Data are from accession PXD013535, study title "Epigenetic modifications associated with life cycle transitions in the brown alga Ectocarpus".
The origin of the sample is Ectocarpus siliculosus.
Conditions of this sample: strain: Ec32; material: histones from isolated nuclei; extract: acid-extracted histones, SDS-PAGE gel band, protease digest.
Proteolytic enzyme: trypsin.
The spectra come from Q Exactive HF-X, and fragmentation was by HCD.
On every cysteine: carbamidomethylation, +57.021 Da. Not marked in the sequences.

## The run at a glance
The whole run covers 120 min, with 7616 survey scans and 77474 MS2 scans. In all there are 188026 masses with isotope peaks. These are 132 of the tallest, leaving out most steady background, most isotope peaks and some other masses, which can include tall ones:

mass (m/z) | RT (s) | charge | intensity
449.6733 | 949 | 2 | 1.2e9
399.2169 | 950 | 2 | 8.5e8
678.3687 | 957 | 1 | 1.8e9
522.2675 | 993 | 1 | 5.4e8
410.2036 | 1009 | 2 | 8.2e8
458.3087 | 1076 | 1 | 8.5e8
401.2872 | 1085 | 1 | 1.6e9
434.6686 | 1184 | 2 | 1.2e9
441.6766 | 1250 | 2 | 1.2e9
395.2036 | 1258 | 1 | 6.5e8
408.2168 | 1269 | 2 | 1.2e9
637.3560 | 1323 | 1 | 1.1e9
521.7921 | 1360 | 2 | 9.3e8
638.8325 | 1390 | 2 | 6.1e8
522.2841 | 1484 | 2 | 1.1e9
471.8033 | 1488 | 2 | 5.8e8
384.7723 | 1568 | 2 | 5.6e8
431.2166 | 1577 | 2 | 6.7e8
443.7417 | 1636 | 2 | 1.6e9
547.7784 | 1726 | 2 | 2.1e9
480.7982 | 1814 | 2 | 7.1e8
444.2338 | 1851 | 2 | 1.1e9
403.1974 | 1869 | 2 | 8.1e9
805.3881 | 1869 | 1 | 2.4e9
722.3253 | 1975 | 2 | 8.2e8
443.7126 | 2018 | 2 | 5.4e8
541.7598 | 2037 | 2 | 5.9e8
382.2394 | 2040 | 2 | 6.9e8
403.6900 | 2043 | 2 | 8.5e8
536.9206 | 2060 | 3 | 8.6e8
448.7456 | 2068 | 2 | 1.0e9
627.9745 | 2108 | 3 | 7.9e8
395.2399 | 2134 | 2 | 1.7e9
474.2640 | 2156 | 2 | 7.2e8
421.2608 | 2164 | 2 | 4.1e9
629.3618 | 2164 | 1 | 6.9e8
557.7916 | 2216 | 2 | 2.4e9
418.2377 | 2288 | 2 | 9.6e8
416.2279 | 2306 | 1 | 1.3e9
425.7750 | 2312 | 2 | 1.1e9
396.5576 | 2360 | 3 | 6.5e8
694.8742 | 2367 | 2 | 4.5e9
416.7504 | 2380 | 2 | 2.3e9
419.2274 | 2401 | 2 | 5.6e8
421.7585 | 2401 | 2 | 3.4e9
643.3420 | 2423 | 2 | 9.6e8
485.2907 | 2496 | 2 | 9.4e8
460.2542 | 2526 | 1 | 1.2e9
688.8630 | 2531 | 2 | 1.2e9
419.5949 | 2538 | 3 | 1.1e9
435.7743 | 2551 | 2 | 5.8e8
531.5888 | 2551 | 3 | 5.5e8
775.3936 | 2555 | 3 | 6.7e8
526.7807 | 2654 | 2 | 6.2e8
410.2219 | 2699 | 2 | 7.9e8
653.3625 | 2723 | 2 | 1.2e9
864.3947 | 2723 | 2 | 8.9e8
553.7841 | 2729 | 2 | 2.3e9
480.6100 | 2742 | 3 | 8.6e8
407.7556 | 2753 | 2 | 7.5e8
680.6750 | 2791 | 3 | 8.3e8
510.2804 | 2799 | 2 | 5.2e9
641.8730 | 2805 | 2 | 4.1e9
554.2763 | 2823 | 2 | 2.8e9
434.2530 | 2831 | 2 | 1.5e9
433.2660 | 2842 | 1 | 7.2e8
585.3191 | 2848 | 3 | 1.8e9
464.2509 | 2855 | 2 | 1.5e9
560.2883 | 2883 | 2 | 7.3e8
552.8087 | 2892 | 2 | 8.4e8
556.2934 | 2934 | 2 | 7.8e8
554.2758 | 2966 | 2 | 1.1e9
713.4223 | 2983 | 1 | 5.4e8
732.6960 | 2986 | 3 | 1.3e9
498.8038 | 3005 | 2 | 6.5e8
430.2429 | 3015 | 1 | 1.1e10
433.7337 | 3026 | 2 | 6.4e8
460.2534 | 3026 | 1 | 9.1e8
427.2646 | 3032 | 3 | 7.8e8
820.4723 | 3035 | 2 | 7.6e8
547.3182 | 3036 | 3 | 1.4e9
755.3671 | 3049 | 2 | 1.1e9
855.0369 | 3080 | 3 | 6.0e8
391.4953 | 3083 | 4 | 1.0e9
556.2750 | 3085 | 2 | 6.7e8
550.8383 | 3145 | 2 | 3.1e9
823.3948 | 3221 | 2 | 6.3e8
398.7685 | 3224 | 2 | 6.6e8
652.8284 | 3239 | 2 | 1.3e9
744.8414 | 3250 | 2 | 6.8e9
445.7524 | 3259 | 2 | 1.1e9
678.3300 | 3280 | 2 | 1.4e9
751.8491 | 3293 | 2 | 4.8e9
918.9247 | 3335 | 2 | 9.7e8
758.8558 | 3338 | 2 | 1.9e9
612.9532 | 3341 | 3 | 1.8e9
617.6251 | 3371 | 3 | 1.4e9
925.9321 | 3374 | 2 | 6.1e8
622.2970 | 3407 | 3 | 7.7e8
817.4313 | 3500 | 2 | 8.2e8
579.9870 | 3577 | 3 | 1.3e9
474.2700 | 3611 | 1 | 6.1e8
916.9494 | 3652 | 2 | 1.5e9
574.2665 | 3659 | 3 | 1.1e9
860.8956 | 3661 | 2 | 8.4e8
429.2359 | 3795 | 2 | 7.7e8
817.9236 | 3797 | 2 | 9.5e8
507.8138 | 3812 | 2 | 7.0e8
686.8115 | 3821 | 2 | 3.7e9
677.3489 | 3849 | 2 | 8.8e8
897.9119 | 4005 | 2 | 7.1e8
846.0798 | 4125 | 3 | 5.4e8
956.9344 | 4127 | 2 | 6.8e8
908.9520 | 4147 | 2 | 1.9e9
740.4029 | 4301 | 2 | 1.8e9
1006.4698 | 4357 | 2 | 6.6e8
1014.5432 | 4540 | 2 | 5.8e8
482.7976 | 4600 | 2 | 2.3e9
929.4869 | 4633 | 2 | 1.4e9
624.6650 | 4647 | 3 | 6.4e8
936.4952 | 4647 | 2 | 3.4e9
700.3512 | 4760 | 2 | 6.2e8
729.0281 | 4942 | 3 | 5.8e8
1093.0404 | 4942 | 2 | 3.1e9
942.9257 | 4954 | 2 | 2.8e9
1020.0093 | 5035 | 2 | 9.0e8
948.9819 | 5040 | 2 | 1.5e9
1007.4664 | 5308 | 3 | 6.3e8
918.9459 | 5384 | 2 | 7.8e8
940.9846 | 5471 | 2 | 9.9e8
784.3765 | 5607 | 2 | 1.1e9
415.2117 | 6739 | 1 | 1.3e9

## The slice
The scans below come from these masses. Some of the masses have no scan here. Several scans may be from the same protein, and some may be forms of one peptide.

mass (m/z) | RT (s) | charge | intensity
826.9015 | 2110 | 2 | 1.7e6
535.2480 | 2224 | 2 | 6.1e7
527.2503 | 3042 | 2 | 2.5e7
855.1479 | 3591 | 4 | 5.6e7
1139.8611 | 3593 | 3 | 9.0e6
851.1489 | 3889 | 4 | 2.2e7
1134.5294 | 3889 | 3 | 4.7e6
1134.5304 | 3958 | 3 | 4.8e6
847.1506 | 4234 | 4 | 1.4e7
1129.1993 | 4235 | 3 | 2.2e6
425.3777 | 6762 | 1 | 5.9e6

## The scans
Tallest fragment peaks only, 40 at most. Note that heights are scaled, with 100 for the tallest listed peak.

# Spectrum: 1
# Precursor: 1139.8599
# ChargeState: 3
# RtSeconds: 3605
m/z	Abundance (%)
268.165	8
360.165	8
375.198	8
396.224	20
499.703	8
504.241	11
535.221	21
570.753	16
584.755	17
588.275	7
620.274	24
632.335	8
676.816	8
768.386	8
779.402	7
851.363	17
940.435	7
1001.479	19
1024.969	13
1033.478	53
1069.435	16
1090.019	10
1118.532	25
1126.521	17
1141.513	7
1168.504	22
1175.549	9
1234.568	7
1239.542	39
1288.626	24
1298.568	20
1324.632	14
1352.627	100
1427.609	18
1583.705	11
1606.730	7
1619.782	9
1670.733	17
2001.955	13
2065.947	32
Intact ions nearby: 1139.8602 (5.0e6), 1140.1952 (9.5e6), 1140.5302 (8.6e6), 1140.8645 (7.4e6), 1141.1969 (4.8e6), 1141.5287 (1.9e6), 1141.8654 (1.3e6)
Peak labels:
- y3 +NNK, 375.198
- y4 +E, 504.241
- y5 +K, 632.335
- y6 +F, 779.402
- y9 +AEM[+15.9949], 1126.521
- y11 +GD, 1298.568
- y12 +E, 1427.609
- y14 +GV, 1583.705
- y15 +S, 1670.733
- y19, 2065.947
- y19 2+, 1033.478
- y20 2+ +L, 1090.019
- b9, 851.363
- b10 2+ +M[+15.9949], 499.703
- b11 +A, 1069.435
- b11 2+, 535.221
- b12 +V, 1168.504
- b12 2+, 584.755
- b13 +A, 1239.542
- b13 2+, 620.274
- b14 +L, 1352.627
- b14 2+, 676.816
- b17 +PGL, 1619.782
- y11-CH4SO, 1234.568
- y15-CH4SO, 1606.730
- y19-CH4SO, 2001.955
- y19-CH4SO 2+, 1001.479
- y19-NH3 2+, 1024.969
- b13-CH4SO, 1175.549
- b14-CH4SO, 1288.626
- a14, 1324.632
- prec-CH4SO 3+, 1118.532
- internal-LPG, 268.165
- internal-PGLQ, 396.224
Putative peptide: GRGGSTGYDM[+15.9949]AVALPGLQSGVEGDAEM[+15.9949]FKENNK (0.99)
Source protein: Manganese stabilising protein (PsbO, D8LG03)

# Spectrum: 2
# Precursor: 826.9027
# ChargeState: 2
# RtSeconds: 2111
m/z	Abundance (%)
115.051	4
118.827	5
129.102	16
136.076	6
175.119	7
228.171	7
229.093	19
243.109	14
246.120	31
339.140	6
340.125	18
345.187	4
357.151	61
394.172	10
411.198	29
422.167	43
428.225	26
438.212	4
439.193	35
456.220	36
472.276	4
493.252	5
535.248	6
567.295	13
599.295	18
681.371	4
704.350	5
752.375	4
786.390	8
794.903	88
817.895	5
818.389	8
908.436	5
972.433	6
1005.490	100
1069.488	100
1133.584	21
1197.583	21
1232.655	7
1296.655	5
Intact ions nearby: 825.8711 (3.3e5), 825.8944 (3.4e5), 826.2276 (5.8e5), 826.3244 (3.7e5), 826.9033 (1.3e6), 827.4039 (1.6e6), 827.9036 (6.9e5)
Peak labels:
- y1 +R, 175.119
- y5, 493.252
- y9, 972.433
- y10 +P, 1069.488
- y10 2+, 535.248
- y11 +K, 1197.583
- y11 2+, 599.295
- y12 +V, 1296.655
- b2 +GG, 115.051
- b3 +N, 229.093
- b4 +Q, 357.151
- b5 +V, 456.220
- b7 +KP, 681.371
- y9-CH4SO, 908.436
- y10-CH4SO, 1005.490
- y11-CH4SO, 1133.584
- y11-CH4SO 2+, 567.295
- y12-CH4SO, 1232.655
- y13-NH3 2+, 704.350
- b4-H2O, 339.140
- b4-NH3, 340.125
- b5-H2O, 438.212
- b5-NH3, 439.193
- a5, 428.225
- prec-CH4SO 2+, 794.903
- prec-H2O 2+, 817.895
- prec-NH3 2+, 818.389
- internal-VK, 228.171
- internal-NQ, 243.109
Putative peptide: GGNQVKPGFQM[+15.9949]GGGFR (0.98)
Source protein: Manganese stabilising protein (PsbO, D8LG03)

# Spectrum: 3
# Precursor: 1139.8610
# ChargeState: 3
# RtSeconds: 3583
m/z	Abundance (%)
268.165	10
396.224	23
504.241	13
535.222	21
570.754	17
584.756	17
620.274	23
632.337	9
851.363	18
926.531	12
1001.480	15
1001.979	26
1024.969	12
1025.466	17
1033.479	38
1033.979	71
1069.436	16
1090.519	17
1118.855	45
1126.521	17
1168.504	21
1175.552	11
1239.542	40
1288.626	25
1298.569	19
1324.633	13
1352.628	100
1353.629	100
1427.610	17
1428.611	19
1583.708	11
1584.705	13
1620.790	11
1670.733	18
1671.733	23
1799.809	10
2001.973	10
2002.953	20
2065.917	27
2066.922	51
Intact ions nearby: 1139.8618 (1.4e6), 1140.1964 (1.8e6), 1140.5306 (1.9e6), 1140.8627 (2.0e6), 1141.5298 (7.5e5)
Same precursor as scan 1 and at about the same time. Recurring here: that scan's y4, y5, y9, y11, y12, y14, y15 and y19 2+.
Peak labels:
- y4, 504.241
- y5 +K, 632.337
- y9, 1126.521
- y11 +GD, 1298.569
- y12 +E, 1427.610
- y14 +GV, 1583.708
- y15 +S, 1670.733
- y19 2+, 1033.479
- b9, 851.363
- b11 +M[+15.9949]A, 1069.436
- b11 2+, 535.222
- b12 +V, 1168.504
- b12 2+, 584.756
- b13 +A, 1239.542
- b13 2+, 620.274
- b14 +L, 1352.628
- y19-CH4SO 2+, 1001.480
- y19-NH3 2+, 1024.969
- b13-CH4SO, 1175.552
- b14-CH4SO, 1288.626
- a14, 1324.633
- internal-LPG, 268.165
- internal-PGLQ, 396.224
- y19-CH4SO 2+ M+1, 1001.979
- y19-NH3 2+ M+1, 1025.466
- y19 2+ M+1, 1033.979
- b14 M+1, 1353.629
- y12 M+1, 1428.611
- y14 M+1, 1584.705
- y15 M+1, 1671.733
Putative peptide: GRGGSTGYDM[+15.9949]AVALPGLQSGVEGDAEM[+15.9949]FKENNK (0.90)
Source protein: Manganese stabilising protein (PsbO, D8LG03)

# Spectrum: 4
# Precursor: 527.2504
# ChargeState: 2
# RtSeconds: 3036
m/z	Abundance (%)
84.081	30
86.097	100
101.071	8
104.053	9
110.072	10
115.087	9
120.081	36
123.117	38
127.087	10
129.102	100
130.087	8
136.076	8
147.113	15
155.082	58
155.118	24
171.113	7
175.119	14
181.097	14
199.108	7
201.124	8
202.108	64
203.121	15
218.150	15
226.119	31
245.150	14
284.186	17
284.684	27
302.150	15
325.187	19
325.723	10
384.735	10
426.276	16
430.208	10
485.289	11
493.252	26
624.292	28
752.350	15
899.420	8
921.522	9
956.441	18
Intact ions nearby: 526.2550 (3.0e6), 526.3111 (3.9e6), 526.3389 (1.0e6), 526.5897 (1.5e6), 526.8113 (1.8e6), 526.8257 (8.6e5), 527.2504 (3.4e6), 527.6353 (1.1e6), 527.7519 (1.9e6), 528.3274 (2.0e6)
Peak labels:
- y1 +R, 175.119
- y5, 493.252
- y6 +M, 624.292
- y7 +Q, 752.350
- y8 +F, 899.420
- y9 +G, 956.441
- b2 +PG, 155.082
- b3 +F, 302.150
- b4 +Q, 430.208
- a2, 127.087
- imm Q, 101.071
- imm M, 104.053
- imm F, 120.081
Putative peptide: PGFQMGGGFR (0.99)
Source protein: Manganese stabilising protein (PsbO, D8LG03)

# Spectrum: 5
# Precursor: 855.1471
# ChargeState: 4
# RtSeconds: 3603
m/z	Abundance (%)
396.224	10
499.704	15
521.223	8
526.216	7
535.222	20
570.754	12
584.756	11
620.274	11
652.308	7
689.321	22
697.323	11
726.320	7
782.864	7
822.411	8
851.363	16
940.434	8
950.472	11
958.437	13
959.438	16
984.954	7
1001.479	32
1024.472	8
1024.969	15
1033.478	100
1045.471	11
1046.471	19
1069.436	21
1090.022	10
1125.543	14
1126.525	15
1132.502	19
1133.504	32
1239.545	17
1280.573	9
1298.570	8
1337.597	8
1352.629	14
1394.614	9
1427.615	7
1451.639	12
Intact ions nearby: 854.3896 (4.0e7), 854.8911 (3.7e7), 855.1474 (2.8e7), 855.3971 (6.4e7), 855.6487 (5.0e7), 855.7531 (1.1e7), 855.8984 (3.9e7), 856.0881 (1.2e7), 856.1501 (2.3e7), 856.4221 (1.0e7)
The same neutral mass as scan 1, in a different charge state and at about the same time. Recurring here: scan 1's b13, b13 2+, b14, y9, y11, y12, y19 2+ and y20 2+.
Peak labels:
- y9, 1126.525
- y11 +GD, 1298.570
- y12 +E, 1427.615
- y18 2+, 984.954
- y19 2+ +P, 1033.478
- y19 3+, 689.321
- y20 2+ +L, 1090.022
- y21 2+ +A, 1125.543
- b9, 851.363
- b10 2+ +M[+15.9949], 499.704
- b11 +A, 1069.436
- b11 2+, 535.222
- b12 2+ +V, 584.756
- b13 +A, 1239.545
- b13 2+, 620.274
- b14 +L, 1352.629
- y19-CH4SO 2+, 1001.479
- y19-H2O 2+, 1024.472
- y19-NH3 2+, 1024.969
- b11-H2O 2+, 526.216
- internal-PGLQ, 396.224
Putative peptide: GRGGSTGYDM[+15.9949]AVALPGLQSGVEGDAEM[+15.9949]FKENNK (0.90)
Source protein: Manganese stabilising protein (PsbO, D8LG03)

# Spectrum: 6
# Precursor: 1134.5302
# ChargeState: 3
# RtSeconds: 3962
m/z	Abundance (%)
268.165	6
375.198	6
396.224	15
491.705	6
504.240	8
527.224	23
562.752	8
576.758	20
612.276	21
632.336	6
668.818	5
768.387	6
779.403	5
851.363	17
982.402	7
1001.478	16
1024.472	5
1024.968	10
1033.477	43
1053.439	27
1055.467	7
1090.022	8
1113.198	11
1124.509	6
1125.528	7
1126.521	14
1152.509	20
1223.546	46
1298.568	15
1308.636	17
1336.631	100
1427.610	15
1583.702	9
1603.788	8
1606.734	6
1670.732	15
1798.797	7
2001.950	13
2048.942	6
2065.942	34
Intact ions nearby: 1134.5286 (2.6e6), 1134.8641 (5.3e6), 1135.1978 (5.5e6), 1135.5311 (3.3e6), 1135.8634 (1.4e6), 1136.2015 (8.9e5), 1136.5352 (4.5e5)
Against scan 1, the neutral mass is about 15.99 Da lighter. The peaks in common include that scan's y9, y11, y12, y14, y15, y19, y19 2+ and y20 2+. Moved by the same mass, divided by the ion's charge: that scan's b10 2+ to 491.705, b11 to 1053.439, b11 2+ to 527.224, b12 to 1152.509, b12 2+ to 576.758.
Peak labels:
- y3 +NNK, 375.198
- y4 +E, 504.240
- y5 +K, 632.336
- y6 +F, 779.403
- y9 +AEM[+15.9949], 1126.521
- y11 +GD, 1298.568
- y12 +E, 1427.610
- y14 +GV, 1583.702
- y15 +S, 1670.732
- y16 +Q, 1798.797
- y19 +PGL, 2065.942
- y19 2+, 1033.477
- y20 2+ +L, 1090.022
- y21 2+ +A, 1125.528
- b9, 851.363
- b10 +M, 982.402
- b10 2+, 491.705
- b11 +A, 1053.439
- b11 2+, 527.224
- b12 +V, 1152.509
- b12 2+, 576.758
- b13 +A, 1223.546
- b13 2+, 612.276
- b14 +L, 1336.631
- b14 2+, 668.818
- b17 +PGL, 1603.788
- y15-CH4SO, 1606.734
- y19-CH4SO, 2001.950
- y19-CH4SO 2+, 1001.478
- y19-H2O 2+, 1024.472
- y19-NH3 2+, 1024.968
- a12, 1124.509
- a14, 1308.636
- prec-CH4SO 3+, 1113.198
- internal-LPG, 268.165
- internal-PGLQ, 396.224
Putative peptide: GRGGSTGYDMAVALPGLQSGVEGDAEM[+15.9949]FKENNK (0.99)
Source protein: Manganese stabilising protein (PsbO, D8LG03)

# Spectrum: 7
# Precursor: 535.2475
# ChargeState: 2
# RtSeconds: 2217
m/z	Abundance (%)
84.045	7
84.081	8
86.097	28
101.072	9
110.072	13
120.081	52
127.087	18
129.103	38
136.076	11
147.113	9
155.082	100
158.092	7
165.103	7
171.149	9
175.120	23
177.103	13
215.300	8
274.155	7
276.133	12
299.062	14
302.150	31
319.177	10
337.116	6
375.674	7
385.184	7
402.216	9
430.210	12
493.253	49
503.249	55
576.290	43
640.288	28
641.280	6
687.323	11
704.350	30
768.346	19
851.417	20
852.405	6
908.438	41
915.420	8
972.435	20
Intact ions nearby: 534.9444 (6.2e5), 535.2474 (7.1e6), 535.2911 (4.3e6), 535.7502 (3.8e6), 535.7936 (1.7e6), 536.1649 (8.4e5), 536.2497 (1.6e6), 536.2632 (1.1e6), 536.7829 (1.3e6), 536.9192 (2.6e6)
Relative to scan 4, this peptide measures about 15.99 Da heavier. Shared peaks include scan 4's b2, b3, b4, y1 and y5. Shifted by that mass: that scan's y6 to 640.288, y7 to 768.346, y8 to 915.420, y9 to 972.435.
Peak labels:
- y1 +R, 175.120
- y5, 493.253
- y6 +M[+15.9949], 640.288
- y7 +Q, 768.346
- y8 +F, 915.420
- y9 +G, 972.435
- b2 +PG, 155.082
- b3 +F, 302.150
- b4 +Q, 430.210
- y1-NH3, 158.092
- y6-CH4SO, 576.290
- y7-CH4SO, 704.350
- y8-CH4SO, 851.417
- y9-CH4SO, 908.438
- a2, 127.087
- a3, 274.155
- a4, 402.216
- prec-CH4SO 2+, 503.249
- internal-FQ, 276.133
- imm Q-NH3, 84.045
- imm Q, 101.072
- imm F, 120.081
Putative peptide: PGFQM[+15.9949]GGGFR (0.99)
Source protein: Manganese stabilising protein (PsbO, D8LG03)

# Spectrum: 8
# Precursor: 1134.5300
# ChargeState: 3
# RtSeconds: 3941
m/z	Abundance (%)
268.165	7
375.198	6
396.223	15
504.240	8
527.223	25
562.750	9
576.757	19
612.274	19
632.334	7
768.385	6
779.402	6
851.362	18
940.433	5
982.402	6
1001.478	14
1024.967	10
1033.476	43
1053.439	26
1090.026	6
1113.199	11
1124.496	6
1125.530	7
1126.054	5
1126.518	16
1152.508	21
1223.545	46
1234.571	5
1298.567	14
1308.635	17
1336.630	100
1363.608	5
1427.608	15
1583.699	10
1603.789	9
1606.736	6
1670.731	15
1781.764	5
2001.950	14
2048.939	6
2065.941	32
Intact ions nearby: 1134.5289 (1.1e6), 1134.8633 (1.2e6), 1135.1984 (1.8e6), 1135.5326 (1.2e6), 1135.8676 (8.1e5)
Same precursor as scan 6 and at about the same time. Shared peaks include that scan's y11, y12, y14, y15, y19, y19 2+, y20 2+ and y21 2+.
Peak labels:
- y3 +NNK, 375.198
- y4 +E, 504.240
- y5 +K, 632.334
- y6 +F, 779.402
- y9 +AEM[+15.9949], 1126.518
- y11 +GD, 1298.567
- y12 +E, 1427.608
- y14 +GV, 1583.699
- y15 +S, 1670.731
- y19, 2065.941
- y19 2+, 1033.476
- y20 2+ +L, 1090.026
- y21 2+ +A, 1125.530
- b9, 851.362
- b10 +M, 982.402
- b11 +A, 1053.439
- b11 2+, 527.223
- b12 +V, 1152.508
- b12 2+, 576.757
- b13 +A, 1223.545
- b13 2+, 612.274
- b14 +L, 1336.630
- b17 +PGL, 1603.789
- y11-CH4SO, 1234.571
- y12-CH4SO, 1363.608
- y15-CH4SO, 1606.736
- y16-NH3, 1781.764
- y19-CH4SO, 2001.950
- y19-CH4SO 2+, 1001.478
- y19-NH3 2+, 1024.967
- a14, 1308.635
- prec-CH4SO 3+, 1113.199
- internal-LPG, 268.165
- internal-PGLQ, 396.223
Putative peptide: GRGGSTGYDMAVALPGLQSGVEGDAEM[+15.9949]FKENNK (0.99)
Source protein: Manganese stabilising protein (PsbO, D8LG03)

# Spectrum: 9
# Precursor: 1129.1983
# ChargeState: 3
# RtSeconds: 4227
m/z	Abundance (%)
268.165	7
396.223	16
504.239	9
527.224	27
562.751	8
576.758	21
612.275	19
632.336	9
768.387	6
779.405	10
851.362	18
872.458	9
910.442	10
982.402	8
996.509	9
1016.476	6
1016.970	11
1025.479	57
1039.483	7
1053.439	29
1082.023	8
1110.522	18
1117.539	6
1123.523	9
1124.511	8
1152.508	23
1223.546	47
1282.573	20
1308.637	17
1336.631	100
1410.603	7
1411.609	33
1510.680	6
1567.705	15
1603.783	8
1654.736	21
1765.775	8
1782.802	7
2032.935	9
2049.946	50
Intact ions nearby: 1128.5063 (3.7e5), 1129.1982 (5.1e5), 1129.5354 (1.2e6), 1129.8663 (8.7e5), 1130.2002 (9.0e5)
Relative to scan 8, the neutral mass is about 16.00 Da lighter. Shared peaks include scan 8's b12 2+, b13, b13 2+, b14, b17, y4, y5 and y6. Shifted by that mass: that scan's y9 to 1110.522, y11 to 1282.573, y12 to 1411.609, y14 to 1567.705, y15 to 1654.736.
Peak labels:
- y4, 504.239
- y5 +K, 632.336
- y6 +F, 779.405
- y7 +M, 910.442
- y8 +E, 1039.483
- y9 +A, 1110.522
- y11 +GD, 1282.573
- y12 +E, 1411.609
- y13 +V, 1510.680
- y14 +G, 1567.705
- y15 +S, 1654.736
- y16 +Q, 1782.802
- y19 +PGL, 2049.946
- y19 2+, 1025.479
- y20 2+ +L, 1082.023
- y21 2+ +A, 1117.539
- b9, 851.362
- b10 +M, 982.402
- b11 +A, 1053.439
- b11 2+, 527.224
- b12 +V, 1152.508
- b12 2+, 576.758
- b13 +A, 1223.546
- b13 2+, 612.275
- b14 +L, 1336.631
- b17 +PGL, 1603.783
- y16-NH3, 1765.775
- y19-NH3, 2032.935
- y19-H2O 2+, 1016.476
- y19-NH3 2+, 1016.970
- a12, 1124.511
- a14, 1308.637
- prec-NH3 3+, 1123.523
- internal-LPG, 268.165
- internal-PGLQ, 396.223
Putative peptide: GRGGSTGYDMAVALPGLQSGVEGDAEMFKENNK (0.99)
Source protein: Manganese stabilising protein (PsbO, D8LG03)

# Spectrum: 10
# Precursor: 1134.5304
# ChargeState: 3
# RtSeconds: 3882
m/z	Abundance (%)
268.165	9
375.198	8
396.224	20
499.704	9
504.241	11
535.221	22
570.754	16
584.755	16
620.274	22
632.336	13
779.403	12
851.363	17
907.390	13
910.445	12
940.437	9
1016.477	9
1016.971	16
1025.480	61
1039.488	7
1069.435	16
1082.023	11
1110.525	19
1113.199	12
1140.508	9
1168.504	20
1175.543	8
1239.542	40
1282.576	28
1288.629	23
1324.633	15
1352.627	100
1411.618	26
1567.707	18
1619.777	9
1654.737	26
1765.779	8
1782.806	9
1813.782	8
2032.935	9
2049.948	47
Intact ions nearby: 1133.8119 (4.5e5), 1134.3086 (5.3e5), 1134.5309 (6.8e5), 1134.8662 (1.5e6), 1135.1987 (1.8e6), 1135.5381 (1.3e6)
Same precursor as scan 6. A modification may sit on another residue here, which would move the fragments between the two sites. Recurring here: scan 6's b9, y3, y4, y5 and y6.
Peak labels:
- y3 +NNK, 375.198
- y4 +E, 504.241
- y5 +K, 632.336
- y6 +F, 779.403
- y7 +M, 910.445
- y8 +E, 1039.488
- y9 +A, 1110.525
- y11 +GD, 1282.576
- y12 +E, 1411.618
- y14 +GV, 1567.707
- y15 +S, 1654.737
- y16 +Q, 1782.806
- y19 +PGL, 2049.948
- y19 2+, 1025.480
- y20 2+ +L, 1082.023
- b9, 851.363
- b10 2+ +M[+15.9949], 499.704
- b11 +A, 1069.435
- b11 2+, 535.221
- b12 +V, 1168.504
- b12 2+, 584.755
- b13 +A, 1239.542
- b13 2+, 620.274
- b14 +L, 1352.627
- b17 +PGL, 1619.777
- y16-NH3, 1765.779
- y19-NH3, 2032.935
- y19-H2O 2+, 1016.477
- y19-NH3 2+, 1016.971
- b13-CH4SO, 1175.543
- b14-CH4SO, 1288.629
- a12, 1140.508
- a14, 1324.633
- prec-CH4SO 3+, 1113.199
- internal-LPG, 268.165
- internal-PGLQ, 396.224
Putative peptide: GRGGSTGYDM[+15.9949]AVALPGLQSGVEGDAEMFKENNK (0.99)
Source protein: Manganese stabilising protein (PsbO, D8LG03)

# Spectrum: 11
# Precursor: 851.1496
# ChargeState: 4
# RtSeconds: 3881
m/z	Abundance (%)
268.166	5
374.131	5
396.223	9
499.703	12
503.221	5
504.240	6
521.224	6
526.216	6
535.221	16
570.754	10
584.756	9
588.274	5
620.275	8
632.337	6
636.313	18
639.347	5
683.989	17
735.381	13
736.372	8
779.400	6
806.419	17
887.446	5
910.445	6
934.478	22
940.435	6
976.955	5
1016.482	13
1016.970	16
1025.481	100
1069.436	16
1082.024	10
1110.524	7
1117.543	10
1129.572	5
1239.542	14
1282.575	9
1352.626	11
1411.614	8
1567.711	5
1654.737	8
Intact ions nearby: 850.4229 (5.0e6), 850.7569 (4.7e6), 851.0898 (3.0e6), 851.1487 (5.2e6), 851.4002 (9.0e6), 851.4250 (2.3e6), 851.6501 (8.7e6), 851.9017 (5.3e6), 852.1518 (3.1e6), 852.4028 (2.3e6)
The same neutral mass as scan 10, at another charge and at about the same time. The peaks in common include scan 10's y7, y9, y11, y12, y14, y15, y19 2+ and y20 2+.
Peak labels:
- y4, 504.240
- y5 +K, 632.337
- y6 +F, 779.400
- y7 +M, 910.445
- y9 +AE, 1110.524
- y11 +GD, 1282.575
- y12 +E, 1411.614
- y14 +GV, 1567.711
- y15 +S, 1654.737
- y18 2+ +GLQ, 976.955
- y19 2+ +P, 1025.481
- y19 3+, 683.989
- y20 2+ +L, 1082.024
- y21 2+ +A, 1117.543
- b10 2+, 499.703
- b11 +A, 1069.436
- b11 2+, 535.221
- b12 2+ +V, 584.756
- b13 +A, 1239.542
- b13 2+, 620.275
- b14 +L, 1352.626
- y19-H2O 2+, 1016.482
- y19-NH3 2+, 1016.970
- b11-H2O 2+, 526.216
- internal-LPG, 268.166
- internal-PGLQ, 396.223
Putative peptide: GRGGSTGYDM[+15.9949]AVALPGLQSGVEGDAEMFKENNK (0.90)
Source protein: Manganese stabilising protein (PsbO, D8LG03)
Probably mixed in: TSDVKDQIELSGNDIQAVSMTAAR [z=3] - y6 636.313, y7 735.381, y8 806.419, b8 887.446, y9 934.478, b10 1129.572

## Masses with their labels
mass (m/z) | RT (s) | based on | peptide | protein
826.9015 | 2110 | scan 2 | GGNQVKPGFQM[+15.9949]GGGFR | PsbO
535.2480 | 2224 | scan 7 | PGFQM[+15.9949]GGGFR | PsbO
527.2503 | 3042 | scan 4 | PGFQMGGGFR | PsbO
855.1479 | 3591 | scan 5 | GRGGSTGYDM[+15.9949]AVALPGLQSGVEGDAEM[+15.9949]FKENNK | PsbO
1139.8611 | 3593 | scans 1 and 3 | GRGGSTGYDM[+15.9949]AVALPGLQSGVEGDAEM[+15.9949]FKENNK | PsbO
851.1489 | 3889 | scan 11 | GRGGSTGYDM[+15.9949]AVALPGLQSGVEGDAEMFKENNK | PsbO
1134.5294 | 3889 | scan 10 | GRGGSTGYDM[+15.9949]AVALPGLQSGVEGDAEMFKENNK | PsbO
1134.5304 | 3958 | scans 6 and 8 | GRGGSTGYDMAVALPGLQSGVEGDAEM[+15.9949]FKENNK | PsbO
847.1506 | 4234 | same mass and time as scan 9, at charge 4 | GRGGSTGYDMAVALPGLQSGVEGDAEMFKENNK | PsbO
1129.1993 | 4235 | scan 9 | GRGGSTGYDMAVALPGLQSGVEGDAEMFKENNK | PsbO
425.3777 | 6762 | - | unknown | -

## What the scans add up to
- Scans 1, 2, 3, 4, 5, 6, 7, 8, 9, 10 and 11: 3 peptides of Manganese stabilising protein (PsbO, D8LG03). These scans cover residues 208-223 and 237-269 of its 325 residues.